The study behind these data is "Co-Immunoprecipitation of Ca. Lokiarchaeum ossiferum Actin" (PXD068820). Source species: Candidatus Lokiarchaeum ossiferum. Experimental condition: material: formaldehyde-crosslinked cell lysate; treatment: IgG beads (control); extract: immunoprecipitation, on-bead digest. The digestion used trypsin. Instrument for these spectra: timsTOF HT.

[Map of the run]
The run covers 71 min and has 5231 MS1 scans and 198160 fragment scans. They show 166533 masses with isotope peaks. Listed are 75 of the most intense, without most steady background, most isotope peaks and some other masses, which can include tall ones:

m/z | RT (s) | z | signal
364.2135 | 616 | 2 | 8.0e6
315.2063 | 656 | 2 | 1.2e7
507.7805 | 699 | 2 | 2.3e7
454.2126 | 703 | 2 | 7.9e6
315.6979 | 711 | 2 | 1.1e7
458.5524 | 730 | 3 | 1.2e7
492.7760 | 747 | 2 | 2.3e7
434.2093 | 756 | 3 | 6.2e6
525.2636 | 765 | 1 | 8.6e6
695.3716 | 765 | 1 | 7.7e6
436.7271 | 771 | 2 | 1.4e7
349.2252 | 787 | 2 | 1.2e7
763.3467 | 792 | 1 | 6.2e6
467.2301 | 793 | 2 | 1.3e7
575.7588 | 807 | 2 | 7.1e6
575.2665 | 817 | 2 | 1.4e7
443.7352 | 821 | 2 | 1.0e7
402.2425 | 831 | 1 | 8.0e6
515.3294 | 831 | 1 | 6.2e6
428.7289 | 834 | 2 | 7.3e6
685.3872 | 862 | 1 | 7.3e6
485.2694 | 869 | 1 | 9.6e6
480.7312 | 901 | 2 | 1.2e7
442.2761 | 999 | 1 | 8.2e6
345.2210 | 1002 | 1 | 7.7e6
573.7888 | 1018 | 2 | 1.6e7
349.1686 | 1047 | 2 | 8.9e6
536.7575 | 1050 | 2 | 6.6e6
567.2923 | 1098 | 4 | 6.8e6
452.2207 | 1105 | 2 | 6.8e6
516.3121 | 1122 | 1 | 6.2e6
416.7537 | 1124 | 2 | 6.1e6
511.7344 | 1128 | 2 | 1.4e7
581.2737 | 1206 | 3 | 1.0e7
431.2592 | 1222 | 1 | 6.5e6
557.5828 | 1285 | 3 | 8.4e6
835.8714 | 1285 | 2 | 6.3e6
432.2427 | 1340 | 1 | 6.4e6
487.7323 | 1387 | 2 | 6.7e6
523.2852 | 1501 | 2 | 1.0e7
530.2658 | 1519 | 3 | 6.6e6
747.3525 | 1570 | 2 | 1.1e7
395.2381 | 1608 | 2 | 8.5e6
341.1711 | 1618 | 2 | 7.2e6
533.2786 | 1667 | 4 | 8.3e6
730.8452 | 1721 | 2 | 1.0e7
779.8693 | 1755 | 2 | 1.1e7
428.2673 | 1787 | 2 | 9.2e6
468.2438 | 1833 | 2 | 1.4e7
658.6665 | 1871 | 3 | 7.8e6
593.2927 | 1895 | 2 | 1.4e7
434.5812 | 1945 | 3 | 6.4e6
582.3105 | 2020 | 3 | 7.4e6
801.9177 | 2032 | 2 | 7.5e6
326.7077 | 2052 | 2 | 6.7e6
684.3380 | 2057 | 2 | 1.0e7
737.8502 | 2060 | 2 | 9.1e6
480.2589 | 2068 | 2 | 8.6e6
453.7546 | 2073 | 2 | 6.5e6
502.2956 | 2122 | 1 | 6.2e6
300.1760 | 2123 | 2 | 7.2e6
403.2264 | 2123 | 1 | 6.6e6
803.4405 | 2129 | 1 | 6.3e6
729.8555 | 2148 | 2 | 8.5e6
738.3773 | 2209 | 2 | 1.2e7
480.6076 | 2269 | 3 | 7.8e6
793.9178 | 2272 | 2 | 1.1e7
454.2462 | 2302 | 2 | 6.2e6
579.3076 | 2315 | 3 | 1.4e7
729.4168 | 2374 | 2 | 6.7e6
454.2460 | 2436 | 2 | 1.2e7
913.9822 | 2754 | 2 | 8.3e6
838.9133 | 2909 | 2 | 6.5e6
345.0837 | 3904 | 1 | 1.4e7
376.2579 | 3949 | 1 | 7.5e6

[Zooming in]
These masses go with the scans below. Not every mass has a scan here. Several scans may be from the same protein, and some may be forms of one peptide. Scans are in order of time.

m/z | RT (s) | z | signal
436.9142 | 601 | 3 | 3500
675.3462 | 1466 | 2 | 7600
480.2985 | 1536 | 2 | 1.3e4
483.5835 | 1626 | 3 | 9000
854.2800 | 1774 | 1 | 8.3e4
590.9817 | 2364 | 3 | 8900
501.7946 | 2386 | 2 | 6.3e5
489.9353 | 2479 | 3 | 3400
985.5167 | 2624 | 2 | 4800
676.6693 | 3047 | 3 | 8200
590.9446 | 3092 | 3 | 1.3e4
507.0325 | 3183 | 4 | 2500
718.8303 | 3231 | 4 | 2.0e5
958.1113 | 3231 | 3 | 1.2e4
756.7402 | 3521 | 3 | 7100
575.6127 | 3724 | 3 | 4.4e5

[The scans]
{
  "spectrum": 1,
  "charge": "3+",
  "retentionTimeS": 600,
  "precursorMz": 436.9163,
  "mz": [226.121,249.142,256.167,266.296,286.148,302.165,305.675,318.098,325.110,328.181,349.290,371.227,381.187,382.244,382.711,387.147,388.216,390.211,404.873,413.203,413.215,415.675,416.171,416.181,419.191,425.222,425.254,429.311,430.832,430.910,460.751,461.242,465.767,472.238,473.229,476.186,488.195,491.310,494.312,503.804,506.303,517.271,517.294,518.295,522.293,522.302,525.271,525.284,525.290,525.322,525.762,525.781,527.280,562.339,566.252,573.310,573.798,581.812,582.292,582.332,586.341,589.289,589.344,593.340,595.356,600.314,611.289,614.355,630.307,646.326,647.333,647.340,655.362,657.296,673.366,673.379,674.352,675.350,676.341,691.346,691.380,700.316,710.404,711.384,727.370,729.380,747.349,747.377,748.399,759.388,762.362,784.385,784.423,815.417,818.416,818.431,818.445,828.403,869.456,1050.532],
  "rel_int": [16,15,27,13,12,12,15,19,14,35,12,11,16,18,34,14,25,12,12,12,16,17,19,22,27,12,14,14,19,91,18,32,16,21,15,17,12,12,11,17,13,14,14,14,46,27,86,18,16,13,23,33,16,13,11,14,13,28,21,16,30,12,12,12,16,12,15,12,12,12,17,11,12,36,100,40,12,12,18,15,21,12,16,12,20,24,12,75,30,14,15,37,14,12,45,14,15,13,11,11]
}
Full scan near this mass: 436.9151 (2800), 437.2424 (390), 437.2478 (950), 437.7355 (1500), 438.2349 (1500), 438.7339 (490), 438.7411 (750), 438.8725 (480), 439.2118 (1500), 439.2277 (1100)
Peptide call: HKPKATEEQLK
P(correct): 0.98
Matched peaks:
  517.29 y4+
  747.38 y6+
  818.43 y7+
  522.29 y9++
  586.34 y10++
  491.31 b4+
  562.34 b5+
  461.24 b8++
  525.27 b9++
  581.81 b10++
  371.23 y3-NH3+
  729.38 y6-H2O+
  388.22 b7-NH3++
  573.31 b10-NH3++
  430.91 prec-H2O+++
  387.15 internal-EEQ
  488.20 internal-TEEQ
  527.28 internal-PKATE

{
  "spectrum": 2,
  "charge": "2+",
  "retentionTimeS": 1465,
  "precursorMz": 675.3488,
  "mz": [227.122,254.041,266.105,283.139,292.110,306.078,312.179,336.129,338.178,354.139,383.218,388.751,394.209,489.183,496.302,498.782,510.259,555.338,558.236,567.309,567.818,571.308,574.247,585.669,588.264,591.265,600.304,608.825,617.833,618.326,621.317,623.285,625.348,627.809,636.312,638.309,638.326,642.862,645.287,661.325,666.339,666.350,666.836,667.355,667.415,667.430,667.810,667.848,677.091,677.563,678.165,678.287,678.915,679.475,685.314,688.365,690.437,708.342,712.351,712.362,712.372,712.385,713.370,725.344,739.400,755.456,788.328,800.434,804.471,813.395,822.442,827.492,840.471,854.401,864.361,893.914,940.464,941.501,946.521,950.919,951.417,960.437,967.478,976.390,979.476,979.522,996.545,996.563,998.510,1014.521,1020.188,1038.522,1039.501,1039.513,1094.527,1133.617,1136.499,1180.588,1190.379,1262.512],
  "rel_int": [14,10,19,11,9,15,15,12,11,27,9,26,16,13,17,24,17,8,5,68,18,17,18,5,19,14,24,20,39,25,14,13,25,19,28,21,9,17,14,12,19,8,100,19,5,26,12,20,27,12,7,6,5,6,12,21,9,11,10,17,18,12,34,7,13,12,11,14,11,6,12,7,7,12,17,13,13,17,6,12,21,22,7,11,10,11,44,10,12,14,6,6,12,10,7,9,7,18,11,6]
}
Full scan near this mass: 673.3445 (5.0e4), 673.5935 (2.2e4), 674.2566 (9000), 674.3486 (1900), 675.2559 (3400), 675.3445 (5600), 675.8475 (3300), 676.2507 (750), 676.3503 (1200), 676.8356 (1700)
Peptide call: no reliable match

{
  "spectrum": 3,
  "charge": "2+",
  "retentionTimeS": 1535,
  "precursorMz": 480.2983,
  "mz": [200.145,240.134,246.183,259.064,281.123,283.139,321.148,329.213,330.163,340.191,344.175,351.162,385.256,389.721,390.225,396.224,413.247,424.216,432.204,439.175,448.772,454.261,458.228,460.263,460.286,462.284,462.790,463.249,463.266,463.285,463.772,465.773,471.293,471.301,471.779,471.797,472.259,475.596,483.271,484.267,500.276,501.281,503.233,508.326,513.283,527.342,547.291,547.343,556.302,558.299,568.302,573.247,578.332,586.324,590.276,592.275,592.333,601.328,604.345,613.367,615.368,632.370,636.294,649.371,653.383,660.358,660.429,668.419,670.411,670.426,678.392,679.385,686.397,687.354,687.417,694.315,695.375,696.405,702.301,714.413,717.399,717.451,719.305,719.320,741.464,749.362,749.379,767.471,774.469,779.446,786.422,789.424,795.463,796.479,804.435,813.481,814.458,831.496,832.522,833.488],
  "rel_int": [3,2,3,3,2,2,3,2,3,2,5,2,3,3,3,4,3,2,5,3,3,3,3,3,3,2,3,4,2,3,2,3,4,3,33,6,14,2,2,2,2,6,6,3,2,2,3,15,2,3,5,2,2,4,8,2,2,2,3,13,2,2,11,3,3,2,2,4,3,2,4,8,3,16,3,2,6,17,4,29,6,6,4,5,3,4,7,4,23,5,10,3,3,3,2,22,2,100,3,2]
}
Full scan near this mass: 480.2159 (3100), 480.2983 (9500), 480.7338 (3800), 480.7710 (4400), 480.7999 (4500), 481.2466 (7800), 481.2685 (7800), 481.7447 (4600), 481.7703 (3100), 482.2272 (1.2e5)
Peptide call: KGGGILSTVK
P(correct): 0.99
Matched peaks:
  246.18 y2+
  547.34 y5+
  660.43 y6+
  717.45 y7+
  774.47 y8+
  831.50 y9+
  413.25 b5+
  613.37 b7+
  714.41 b8+
  813.48 b9+
  329.21 y3-H2O+
  814.46 y9-NH3+
  283.14 b4-NH3+
  396.22 b5-NH3+
  508.33 b6-H2O+
  696.41 b8-H2O+
  795.46 b9-H2O+
  385.26 a5+
  471.29 prec-H2O++
  471.78 prec-NH3++

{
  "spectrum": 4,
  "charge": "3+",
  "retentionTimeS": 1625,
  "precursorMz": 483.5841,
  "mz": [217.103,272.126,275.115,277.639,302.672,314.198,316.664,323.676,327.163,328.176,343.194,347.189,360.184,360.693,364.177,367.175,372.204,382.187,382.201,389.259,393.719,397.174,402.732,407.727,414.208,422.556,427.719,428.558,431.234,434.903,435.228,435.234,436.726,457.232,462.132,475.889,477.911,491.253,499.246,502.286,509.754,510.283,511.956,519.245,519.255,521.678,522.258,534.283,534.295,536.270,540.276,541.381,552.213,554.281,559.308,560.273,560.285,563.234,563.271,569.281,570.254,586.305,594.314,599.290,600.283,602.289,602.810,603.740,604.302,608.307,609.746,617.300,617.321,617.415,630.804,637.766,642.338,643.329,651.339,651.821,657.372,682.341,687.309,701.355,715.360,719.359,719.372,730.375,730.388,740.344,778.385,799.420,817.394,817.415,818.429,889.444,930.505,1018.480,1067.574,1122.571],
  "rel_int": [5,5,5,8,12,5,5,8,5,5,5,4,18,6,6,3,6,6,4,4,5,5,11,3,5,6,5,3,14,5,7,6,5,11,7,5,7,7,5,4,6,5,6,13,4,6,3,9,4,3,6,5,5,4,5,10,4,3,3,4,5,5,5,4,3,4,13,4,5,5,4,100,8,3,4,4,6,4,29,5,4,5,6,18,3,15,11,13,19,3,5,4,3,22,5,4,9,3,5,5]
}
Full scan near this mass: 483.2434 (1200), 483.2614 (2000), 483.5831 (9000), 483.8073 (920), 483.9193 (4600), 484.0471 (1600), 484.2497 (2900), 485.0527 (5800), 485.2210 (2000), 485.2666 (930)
Peptide call: FPHHLSIGEQQR
P(correct): 0.99
Matched peaks:
  431.23 y3+
  560.27 y4+
  617.30 y5+
  730.39 y6+
  817.42 y7+
  930.51 y8+
  1067.57 y9+
  534.28 y9++
  602.81 y10++
  651.34 y11++
  382.19 b3+
  519.25 b4+
  316.66 b5++
  719.36 b6+
  360.18 b6++
  509.75 b9++
  414.21 y3-NH3+
  272.13 y4-NH3++
  599.29 y5-H2O+
  600.28 y5-NH3+
  457.23 y8-NH3++
  642.34 y11-H2O++
  364.18 b3-H2O+
  701.36 b6-H2O+
  407.73 b7-H2O++
  491.25 a4+
  477.91 prec-NH3+++

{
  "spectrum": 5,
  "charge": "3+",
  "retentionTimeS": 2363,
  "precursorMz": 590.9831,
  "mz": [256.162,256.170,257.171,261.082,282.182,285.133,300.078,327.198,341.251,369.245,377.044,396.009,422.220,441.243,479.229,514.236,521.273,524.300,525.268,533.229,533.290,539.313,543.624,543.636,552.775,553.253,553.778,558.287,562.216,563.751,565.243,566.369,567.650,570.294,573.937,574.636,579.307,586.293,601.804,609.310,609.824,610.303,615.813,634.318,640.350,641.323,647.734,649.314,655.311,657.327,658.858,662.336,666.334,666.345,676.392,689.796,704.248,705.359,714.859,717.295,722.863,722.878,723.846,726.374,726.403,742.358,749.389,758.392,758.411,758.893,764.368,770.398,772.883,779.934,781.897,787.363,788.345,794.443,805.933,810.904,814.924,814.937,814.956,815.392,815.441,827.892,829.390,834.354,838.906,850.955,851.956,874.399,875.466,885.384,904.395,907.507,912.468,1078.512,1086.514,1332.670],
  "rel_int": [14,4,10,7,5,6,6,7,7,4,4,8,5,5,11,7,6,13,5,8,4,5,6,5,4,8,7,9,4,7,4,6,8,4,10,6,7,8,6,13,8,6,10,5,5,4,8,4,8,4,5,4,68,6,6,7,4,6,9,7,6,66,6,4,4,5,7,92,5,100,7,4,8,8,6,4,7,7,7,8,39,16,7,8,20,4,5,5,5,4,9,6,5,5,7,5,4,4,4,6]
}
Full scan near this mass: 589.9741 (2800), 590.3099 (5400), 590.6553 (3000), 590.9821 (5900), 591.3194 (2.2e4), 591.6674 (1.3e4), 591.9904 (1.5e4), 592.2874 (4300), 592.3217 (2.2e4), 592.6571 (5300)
Peptide call: AALALNLNDRGELSEGK
P(correct): 0.99
Matched peaks:
  533.29 y5+
  662.34 y6+
  875.47 y8+
  552.78 y10++
  609.31 y11++
  666.33 y12++
  722.88 y13++
  758.39 y14++
  814.94 y15++
  543.62 y15+++
  256.16 b3+
  327.20 b4+
  1086.51 y10-H2O+
  657.33 y12-H2O++
  749.39 y14-H2O++
  805.93 y15-H2O++
  758.89 y14++ iso1
  815.44 y15++ iso1

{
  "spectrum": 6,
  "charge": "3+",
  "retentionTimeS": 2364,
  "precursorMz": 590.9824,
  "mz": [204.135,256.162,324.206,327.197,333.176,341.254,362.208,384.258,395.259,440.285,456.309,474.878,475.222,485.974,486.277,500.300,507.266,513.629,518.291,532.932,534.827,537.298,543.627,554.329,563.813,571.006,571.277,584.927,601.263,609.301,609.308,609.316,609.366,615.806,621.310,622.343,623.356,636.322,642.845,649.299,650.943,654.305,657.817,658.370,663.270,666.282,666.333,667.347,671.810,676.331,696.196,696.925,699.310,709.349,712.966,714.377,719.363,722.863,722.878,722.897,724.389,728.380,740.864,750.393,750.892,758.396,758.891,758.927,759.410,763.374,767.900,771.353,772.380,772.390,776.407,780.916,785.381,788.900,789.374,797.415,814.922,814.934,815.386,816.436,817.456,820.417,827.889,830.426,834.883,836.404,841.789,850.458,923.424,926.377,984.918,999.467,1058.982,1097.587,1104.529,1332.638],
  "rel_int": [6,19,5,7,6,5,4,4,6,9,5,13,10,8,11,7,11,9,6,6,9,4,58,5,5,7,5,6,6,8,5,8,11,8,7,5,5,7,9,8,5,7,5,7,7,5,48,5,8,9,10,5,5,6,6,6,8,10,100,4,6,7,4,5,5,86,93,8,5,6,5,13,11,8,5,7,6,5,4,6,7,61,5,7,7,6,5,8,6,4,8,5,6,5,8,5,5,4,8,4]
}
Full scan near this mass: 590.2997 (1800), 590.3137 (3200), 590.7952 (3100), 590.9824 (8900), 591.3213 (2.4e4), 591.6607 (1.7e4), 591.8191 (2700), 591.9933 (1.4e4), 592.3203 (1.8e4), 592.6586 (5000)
Same precursor as scan 5 and at about the same time. The peaks in common include that scan's b3+, b4+, y11++, y12++, y13++, y14++, y15++ and y15+++.
Peptide call: AALALNLNDRGELSEGK
P(correct): 0.99
Matched peaks:
  204.14 y2+
  333.18 y3+
  719.36 y7+
  1104.53 y10+
  609.31 y11++
  666.33 y12++
  722.88 y13++
  758.40 y14++
  814.93 y15++
  543.63 y15+++
  850.46 y16++
  256.16 b3+
  327.20 b4+
  440.29 b5+
  554.33 b6+
  657.82 y12-NH3++
  537.30 b6-NH3+
  518.29 b10-NH3++
  758.89 y14++ iso1

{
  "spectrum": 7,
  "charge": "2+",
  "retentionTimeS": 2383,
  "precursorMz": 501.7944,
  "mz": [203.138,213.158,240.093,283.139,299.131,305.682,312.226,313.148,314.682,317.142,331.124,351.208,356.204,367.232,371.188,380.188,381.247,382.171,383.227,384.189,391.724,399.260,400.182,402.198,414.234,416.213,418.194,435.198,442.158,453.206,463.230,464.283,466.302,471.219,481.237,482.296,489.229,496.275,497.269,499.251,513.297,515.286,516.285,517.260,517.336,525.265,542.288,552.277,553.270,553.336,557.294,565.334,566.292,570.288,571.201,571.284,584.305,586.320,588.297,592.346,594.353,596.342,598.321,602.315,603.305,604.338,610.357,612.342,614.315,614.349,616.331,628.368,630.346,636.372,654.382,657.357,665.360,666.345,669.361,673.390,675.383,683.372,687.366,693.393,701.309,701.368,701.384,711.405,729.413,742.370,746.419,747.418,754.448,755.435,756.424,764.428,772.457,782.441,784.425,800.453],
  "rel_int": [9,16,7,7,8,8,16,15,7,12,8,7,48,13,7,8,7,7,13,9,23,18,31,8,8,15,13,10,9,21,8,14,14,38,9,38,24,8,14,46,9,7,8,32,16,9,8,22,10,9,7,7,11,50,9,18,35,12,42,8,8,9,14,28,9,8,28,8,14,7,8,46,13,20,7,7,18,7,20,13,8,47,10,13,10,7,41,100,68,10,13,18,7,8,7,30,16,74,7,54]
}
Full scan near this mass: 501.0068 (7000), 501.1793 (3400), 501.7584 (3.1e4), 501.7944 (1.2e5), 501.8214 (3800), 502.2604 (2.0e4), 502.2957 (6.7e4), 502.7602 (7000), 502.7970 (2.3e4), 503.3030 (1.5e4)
Peptide call: LVVSTQTALA
P(correct): 0.75
Matched peaks:
  203.14 y2+
  604.34 y6+
  213.16 b2+
  312.23 b3+
  399.26 b4+
  628.37 b6+
  729.41 b7+
  800.45 b8+
  586.32 y6-H2O+
  381.25 b4-H2O+
  482.30 b5-H2O+
  610.36 b6-H2O+
  711.41 b7-H2O+
  782.44 b8-H2O+
  772.46 a8+
  402.20 internal-TQTA
  414.23 internal-QTAL
  416.21 internal-VSTQ
  418.19 internal-STQT

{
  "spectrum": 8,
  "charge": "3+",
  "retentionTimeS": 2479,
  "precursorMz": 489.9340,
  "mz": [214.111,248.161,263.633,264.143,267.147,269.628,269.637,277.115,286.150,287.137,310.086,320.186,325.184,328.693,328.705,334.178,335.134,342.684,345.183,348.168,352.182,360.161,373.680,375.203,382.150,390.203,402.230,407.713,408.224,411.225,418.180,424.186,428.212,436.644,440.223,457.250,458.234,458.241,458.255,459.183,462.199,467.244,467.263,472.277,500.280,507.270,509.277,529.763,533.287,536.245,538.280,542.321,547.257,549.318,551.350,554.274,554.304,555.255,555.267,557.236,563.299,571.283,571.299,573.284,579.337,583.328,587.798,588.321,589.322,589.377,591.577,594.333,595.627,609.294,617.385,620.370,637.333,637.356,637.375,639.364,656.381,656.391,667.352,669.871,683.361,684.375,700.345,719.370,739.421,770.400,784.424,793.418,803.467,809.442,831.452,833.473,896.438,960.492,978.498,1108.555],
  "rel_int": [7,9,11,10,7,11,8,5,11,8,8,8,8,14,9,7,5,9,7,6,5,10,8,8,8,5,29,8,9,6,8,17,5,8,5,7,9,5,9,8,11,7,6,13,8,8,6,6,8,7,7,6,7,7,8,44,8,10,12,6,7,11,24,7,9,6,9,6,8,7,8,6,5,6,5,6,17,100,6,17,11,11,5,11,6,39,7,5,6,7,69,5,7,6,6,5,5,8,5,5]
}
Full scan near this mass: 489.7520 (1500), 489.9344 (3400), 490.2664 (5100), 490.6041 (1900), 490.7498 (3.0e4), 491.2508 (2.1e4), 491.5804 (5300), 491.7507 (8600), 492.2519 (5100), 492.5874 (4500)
Peptide call: KRGDNIFFEITK
P(correct): 0.99
Matched peaks:
  248.16 y2+
  637.36 y5+
  784.42 y6+
  457.25 b4+
  571.30 b5+
  286.15 b5++
  684.38 b6+
  831.45 b7+
  978.50 b8+
  554.27 b9++
  472.28 y4-H2O+
  1108.56 y9-H2O+
  440.22 b4-NH3+
  667.35 b6-NH3+
  334.18 b6-NH3++
  407.71 b7-NH3++
  960.49 b8-H2O+
  656.38 a6+
  375.20 internal-NIF
  390.20 internal-FEI
  408.22 internal-IFF
  424.19 internal-FFE

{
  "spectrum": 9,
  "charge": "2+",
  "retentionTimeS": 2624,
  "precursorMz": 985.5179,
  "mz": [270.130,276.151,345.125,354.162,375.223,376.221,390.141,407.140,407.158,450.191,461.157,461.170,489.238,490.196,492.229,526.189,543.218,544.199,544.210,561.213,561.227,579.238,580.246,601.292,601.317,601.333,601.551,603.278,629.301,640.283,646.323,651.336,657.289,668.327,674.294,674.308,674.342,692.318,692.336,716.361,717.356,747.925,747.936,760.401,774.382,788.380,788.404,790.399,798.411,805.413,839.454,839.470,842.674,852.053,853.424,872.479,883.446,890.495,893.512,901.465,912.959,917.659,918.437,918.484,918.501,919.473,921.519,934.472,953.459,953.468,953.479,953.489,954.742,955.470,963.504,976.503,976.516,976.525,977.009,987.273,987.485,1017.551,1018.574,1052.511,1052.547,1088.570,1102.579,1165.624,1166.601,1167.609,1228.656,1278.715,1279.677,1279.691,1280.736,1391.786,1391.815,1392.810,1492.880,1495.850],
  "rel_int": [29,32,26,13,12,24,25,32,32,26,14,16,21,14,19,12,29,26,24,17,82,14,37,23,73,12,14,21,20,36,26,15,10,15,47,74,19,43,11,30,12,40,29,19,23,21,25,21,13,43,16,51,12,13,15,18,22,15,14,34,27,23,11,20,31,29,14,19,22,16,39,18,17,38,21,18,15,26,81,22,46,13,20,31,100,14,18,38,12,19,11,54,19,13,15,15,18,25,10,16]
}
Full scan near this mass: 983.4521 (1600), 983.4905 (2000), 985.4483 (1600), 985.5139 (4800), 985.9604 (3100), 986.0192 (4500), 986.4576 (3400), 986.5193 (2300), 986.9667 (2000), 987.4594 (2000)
Peptide call: EYNATILIVTHNPEVEK
P(correct): 0.98
Matched peaks:
  276.15 y2+
  375.22 y3+
  601.32 y5+
  953.47 y8+
  1052.55 y9+
  1165.62 y10+
  1278.72 y11+
  1391.79 y12+
  839.47 y15++
  407.16 b3+
  579.24 b5+
  692.32 b6+
  805.41 b7+
  918.50 b8+
  1017.55 b9+
  798.41 b14++
  461.17 b4-NH3+
  561.23 b5-H2O+
  674.31 b6-H2O+
  788.38 b7-NH3+
  901.47 b8-NH3+
  890.50 a8+
  976.52 prec-H2O++
  977.01 prec-NH3++

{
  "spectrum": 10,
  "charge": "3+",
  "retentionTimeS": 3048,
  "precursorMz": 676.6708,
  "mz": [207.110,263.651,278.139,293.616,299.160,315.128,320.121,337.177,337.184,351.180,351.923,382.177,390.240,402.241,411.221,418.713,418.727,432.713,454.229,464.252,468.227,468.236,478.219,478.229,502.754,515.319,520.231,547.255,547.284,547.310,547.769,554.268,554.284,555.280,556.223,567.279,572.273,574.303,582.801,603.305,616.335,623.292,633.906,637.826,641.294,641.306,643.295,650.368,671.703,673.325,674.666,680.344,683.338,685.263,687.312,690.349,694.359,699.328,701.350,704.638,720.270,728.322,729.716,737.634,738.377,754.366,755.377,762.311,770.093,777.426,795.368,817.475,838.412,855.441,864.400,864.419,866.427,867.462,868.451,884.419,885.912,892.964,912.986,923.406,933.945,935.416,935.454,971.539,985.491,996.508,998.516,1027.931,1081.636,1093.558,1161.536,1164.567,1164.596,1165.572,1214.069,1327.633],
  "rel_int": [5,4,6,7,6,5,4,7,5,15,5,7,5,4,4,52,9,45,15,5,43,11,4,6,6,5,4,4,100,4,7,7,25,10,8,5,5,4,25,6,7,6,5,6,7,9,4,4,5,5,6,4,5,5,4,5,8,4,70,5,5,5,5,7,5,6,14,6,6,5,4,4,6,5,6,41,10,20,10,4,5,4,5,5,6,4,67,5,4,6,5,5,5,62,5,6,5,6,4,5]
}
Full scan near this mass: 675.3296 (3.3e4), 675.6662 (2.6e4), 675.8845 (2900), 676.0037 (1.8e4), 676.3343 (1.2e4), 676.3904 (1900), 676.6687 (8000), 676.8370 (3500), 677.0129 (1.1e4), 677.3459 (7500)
Peptide call: RHPYFYAPELLYYAN[-17.0265]K
P(correct): 0.70
Matched peaks:
  478.23 y4+
  641.29 y5+
  754.37 y6+
  867.46 y7+
  996.51 y8+
  1093.56 y9+
  547.28 y9++
  1164.60 y10+
  582.80 y10++
  1327.63 y11+
  554.28 b4+
  701.35 b5+
  351.18 b5++
  864.42 b6+
  432.71 b6++
  935.45 b7+
  468.23 b7++
  1161.54 b9+
  637.83 b10++
  694.36 b11++
  683.34 b5-H2O+
  572.27 b9-H2O++
  884.42 b14-NH3++
  382.18 internal-FYA
  390.24 internal-LLY
  411.22 internal-APEL
  616.34 internal-PELLY

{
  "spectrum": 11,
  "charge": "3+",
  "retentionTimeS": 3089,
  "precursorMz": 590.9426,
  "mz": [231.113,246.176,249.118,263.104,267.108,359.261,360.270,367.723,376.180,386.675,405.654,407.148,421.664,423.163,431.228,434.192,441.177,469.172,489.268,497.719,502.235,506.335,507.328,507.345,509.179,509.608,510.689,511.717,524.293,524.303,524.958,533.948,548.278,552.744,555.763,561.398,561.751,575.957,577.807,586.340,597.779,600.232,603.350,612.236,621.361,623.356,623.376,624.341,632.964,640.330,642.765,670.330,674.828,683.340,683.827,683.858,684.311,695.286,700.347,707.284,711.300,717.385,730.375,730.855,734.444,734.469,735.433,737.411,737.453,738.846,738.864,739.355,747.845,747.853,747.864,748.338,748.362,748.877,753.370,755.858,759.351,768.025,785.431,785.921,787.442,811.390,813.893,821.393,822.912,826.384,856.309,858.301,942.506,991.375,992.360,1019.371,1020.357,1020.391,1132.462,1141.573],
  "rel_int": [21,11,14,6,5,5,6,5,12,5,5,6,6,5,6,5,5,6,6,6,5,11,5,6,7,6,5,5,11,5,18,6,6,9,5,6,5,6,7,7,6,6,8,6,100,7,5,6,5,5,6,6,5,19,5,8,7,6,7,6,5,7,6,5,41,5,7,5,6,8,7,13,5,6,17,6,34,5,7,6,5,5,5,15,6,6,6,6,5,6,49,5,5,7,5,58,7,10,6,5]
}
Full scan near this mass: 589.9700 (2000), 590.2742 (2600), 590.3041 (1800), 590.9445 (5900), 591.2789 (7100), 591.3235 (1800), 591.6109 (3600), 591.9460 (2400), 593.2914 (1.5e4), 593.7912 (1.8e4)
Peptide call: EFESHEDYLDFIVK
P(correct): 0.99
Matched peaks:
  359.26 y3+
  506.34 y4+
  621.36 y5+
  734.44 y6+
  367.72 y6++
  1141.57 y9+
  683.34 y11++
  747.86 y12++
  821.39 y13++
  603.35 y5-H2O+
  674.83 y11-NH3++
  738.85 y12-H2O++
  739.36 y12-NH3++
  612.24 b5-H2O+
  856.31 b7-H2O+
  1019.37 b8-H2O+
  1132.46 b9-H2O+
  489.27 internal-LDFI

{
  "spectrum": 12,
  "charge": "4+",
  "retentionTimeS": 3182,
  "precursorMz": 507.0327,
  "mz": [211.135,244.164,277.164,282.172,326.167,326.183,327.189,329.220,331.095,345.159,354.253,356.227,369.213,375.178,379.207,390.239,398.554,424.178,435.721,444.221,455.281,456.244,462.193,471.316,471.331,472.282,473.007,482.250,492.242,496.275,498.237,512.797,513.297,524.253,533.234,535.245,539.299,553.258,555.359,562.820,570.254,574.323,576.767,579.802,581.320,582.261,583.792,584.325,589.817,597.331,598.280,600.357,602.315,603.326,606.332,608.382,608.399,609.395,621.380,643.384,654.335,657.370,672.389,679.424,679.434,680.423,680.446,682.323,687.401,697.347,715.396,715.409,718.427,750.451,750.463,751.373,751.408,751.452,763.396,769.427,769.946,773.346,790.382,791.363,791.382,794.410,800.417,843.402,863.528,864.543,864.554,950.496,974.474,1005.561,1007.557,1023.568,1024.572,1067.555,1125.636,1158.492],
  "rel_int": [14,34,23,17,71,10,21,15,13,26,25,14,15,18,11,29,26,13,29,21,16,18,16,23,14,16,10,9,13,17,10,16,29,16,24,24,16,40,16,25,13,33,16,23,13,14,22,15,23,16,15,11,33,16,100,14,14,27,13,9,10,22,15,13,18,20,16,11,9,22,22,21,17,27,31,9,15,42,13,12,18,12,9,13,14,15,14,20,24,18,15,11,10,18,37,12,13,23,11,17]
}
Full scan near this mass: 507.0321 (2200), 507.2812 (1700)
Peptide call: YLIPDLVSTC[+57.0215]LAAHVKPK
P(correct): 0.99
Matched peaks:
  244.16 y2+
  471.33 y4+
  608.38 y5+
  679.42 y6+
  750.46 y7+
  1023.57 y9+
  562.82 y10++
  606.33 y11++
  390.24 b3+
  602.32 b5+
  715.41 b6+
  354.25 y3-H2O+
  597.33 y11-H2O++
  574.32 a5+
  1024.57 y9+ iso1

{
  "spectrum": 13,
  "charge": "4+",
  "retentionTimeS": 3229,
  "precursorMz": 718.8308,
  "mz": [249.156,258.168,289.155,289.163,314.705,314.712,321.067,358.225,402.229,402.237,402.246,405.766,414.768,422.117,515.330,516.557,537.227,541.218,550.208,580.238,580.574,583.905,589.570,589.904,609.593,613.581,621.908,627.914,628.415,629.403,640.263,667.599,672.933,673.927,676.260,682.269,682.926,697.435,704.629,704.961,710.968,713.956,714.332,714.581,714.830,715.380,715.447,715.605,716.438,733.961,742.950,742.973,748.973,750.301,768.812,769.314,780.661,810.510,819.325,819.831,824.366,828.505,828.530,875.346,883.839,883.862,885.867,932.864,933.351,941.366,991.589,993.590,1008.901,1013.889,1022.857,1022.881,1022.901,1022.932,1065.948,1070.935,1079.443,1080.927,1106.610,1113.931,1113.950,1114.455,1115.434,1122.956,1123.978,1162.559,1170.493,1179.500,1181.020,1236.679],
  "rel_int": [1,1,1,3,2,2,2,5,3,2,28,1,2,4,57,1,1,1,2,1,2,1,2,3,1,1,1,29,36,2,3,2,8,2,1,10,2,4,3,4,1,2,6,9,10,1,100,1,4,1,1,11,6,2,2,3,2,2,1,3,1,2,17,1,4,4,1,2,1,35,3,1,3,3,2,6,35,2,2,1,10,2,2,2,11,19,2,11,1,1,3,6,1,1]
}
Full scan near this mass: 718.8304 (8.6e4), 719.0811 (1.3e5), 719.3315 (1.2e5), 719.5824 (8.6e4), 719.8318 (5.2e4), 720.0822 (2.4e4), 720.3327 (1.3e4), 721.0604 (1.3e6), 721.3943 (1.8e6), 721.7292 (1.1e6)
Peptide call: C[+57.0215]C[+57.0215]TKPESERMPC[+57.0215]TEDYLSLILNR
P(correct): 0.99
Matched peaks:
  289.16 y2+
  402.25 y3+
  515.33 y4+
  258.17 y4++
  628.42 y5+
  314.71 y5++
  715.45 y6+
  358.23 y6++
  828.53 y7+
  414.77 y7++
  991.59 y8+
  1106.61 y9+
  321.07 b2+
  422.12 b3+
  550.21 b4+
  640.26 b10++
  768.81 b12++
  819.33 b13++
  883.86 b14++
  589.57 b14+++
  941.37 b15++
  627.91 b15+++
  1022.90 b16++
  682.27 b16+++
  1079.44 b17++
  1122.96 b18++
  748.97 b18+++
  1179.50 b19++
  824.37 b20+++
  697.44 y6-H2O+
  810.51 y7-H2O+
  405.77 y7-H2O++
  875.35 b14-NH3++
  932.86 b15-NH3++
  1013.89 b16-H2O++
  1070.94 b17-NH3++
  1113.95 b18-H2O++
  1114.46 b18-NH3++
  1170.49 b19-H2O++
  714.33 prec-H2O++++
  714.58 prec-NH3++++
  589.90 b14+++ iso1
  714.83 prec-NH3++++ iso1
  769.31 b12++ iso1

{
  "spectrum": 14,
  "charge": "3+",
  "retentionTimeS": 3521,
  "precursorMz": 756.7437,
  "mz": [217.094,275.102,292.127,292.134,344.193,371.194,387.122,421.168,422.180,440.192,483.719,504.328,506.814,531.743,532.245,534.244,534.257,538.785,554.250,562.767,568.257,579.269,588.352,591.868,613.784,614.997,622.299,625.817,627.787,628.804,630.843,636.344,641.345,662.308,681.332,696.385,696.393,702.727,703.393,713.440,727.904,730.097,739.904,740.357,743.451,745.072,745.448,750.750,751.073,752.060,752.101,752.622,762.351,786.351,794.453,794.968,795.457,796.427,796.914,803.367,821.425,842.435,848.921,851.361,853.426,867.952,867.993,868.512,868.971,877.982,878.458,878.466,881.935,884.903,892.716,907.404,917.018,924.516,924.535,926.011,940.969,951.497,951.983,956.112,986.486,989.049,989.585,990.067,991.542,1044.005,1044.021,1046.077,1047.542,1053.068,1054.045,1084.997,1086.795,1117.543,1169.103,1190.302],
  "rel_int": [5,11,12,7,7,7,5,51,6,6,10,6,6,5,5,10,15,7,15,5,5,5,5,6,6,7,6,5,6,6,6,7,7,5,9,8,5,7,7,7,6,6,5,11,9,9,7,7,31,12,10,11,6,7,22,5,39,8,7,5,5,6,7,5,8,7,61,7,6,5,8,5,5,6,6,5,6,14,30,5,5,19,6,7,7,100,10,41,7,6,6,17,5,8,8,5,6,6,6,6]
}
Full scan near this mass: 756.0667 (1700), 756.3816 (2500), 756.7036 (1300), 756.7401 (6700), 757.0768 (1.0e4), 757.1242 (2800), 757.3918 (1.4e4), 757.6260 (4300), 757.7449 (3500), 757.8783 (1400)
Peptide call: YQEIFYNQGILRPSLIWK
P(correct): 0.90
Matched peaks:
  743.45 y6+
  506.81 y8++
  591.87 y10++
  794.45 y13++
  867.99 y14++
  924.54 y15++
  989.05 y16++
  1053.07 y17++
  292.13 b2+
  421.17 b3+
  534.26 b4+
  681.33 b5+
  275.10 b2-NH3+
  750.75 prec-H2O+++
  751.07 prec-NH3+++
  371.19 internal-QEI

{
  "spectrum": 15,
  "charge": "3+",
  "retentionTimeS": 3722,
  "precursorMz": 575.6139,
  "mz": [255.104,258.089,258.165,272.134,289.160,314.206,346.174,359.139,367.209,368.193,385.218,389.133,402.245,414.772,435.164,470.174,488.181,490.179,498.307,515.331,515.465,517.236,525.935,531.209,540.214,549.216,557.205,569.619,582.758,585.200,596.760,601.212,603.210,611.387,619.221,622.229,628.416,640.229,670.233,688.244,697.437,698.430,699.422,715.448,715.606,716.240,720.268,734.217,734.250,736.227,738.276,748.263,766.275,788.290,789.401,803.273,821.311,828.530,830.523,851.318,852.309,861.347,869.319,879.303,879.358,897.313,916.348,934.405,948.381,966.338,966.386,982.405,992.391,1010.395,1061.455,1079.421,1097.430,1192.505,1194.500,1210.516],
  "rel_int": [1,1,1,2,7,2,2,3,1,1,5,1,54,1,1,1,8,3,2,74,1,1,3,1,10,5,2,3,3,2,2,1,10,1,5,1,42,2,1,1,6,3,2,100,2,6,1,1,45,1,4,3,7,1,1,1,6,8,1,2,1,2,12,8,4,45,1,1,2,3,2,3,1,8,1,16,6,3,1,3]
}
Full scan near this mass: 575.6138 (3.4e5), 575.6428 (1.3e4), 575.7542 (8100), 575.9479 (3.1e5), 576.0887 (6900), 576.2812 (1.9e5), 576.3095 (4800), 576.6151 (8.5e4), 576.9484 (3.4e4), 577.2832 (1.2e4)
Against scan 13, the neutral mass is about 1147.47 Da lighter. Shared peaks include that scan's y2+, y3+, y4+, y4++, y5+, y6+, y7+ and y7++.
Peptide call: MPC[+57.0215]TEDYLSLILNR
P(correct): 0.95
Matched peaks:
  289.16 y2+
  402.25 y3+
  515.33 y4+
  258.17 y4++
  628.42 y5+
  715.45 y6+
  828.53 y7+
  414.77 y7++
  389.13 b3+
  490.18 b4+
  619.22 b5+
  734.25 b6+
  897.31 b7+
  1010.40 b8+
  1097.43 b9+
  1210.52 b10+
  272.13 y2-NH3+
  385.22 y3-NH3+
  498.31 y4-NH3+
  611.39 y5-NH3+
  697.44 y6-H2O+
  601.21 b5-H2O+
  716.24 b6-H2O+
  879.30 b7-H2O+
  992.39 b8-H2O+
  1079.42 b9-H2O+
  1192.51 b10-H2O+
  869.32 a7+
  982.41 a8+
  569.62 prec-H2O+++
  258.09 internal-PC[+57.0215]
  314.21 internal-LSL
  359.14 internal-PC[+57.0215]T
  488.18 internal-PC[+57.0215]TE
  603.21 internal-PC[+57.0215]TED
  766.28 internal-PC[+57.0215]TEDY

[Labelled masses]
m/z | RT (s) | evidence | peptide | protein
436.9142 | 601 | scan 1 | HKPKATEEQLK | ALB of Bos taurus, a contaminant
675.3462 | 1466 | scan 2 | unassigned | -
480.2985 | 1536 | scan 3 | KGGGILSTVK | Imidazolonepropionase (A0ABY6HMX3)
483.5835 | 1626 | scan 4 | FPHHLSIGEQQR | ABC transporter ATP-binding protein (A0ABY6HLY2)
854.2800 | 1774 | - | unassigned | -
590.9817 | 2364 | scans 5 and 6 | AALALNLNDRGELSEGK | Imidazolonepropionase (A0ABY6HMX3)
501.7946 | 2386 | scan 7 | LVVSTQTALA (uncertain) | ALB of Bos taurus, a contaminant, if the peptide is right
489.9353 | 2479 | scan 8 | KRGDNIFFEITK | Imidazolonepropionase (A0ABY6HMX3)
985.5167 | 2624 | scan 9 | EYNATILIVTHNPEVEK | ABC transporter ATP-binding protein (A0ABY6HLY2)
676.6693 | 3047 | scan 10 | RHPYFYAPELLYYAN[-17.0265]K (uncertain) | ALB of Bos taurus, a contaminant, if the peptide is right
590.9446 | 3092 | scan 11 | EFESHEDYLDFIVK | Imidazolonepropionase (A0ABY6HMX3)
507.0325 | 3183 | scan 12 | YLIPDLVSTC[+57.0215]LAAHVKPK | Imidazolonepropionase (A0ABY6HMX3)
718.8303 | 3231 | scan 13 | C[+57.0215]C[+57.0215]TKPESERMPC[+57.0215]TEDYLSLILNR | ALB of Bos taurus, a contaminant
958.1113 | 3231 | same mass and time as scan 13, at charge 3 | C[+57.0215]C[+57.0215]TKPESERMPC[+57.0215]TEDYLSLILNR | ALB of Bos taurus, a contaminant
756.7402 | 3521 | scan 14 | YQEIFYNQGILRPSLIWK | Imidazolonepropionase (A0ABY6HMX3)
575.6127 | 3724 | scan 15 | MPC[+57.0215]TEDYLSLILNR | ALB of Bos taurus, a contaminant

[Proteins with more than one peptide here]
- Scans 1, 13 and 15: 3 peptides of Albumin (ALB, P02769, Bos taurus), a common contaminant. These scans cover residues 460-482 and 558-568 of its 607 residues. Scans 7 and 10 may belong here too.
- Scans 3, 5, 6, 8, 11, 12 and 14: 6 peptides of Imidazolonepropionase (NEF87_001146, A0ABY6HMX3). These scans cover residues 64-75, 115-124, 181-212, 368-384 and 396-413 of its 419 residues.
- Scans 4 and 9: 2 peptides of ABC transporter ATP-binding protein (NEF87_000675, A0ABY6HLY2). These scans cover residues 145-156 and 197-213 of its 231 residues.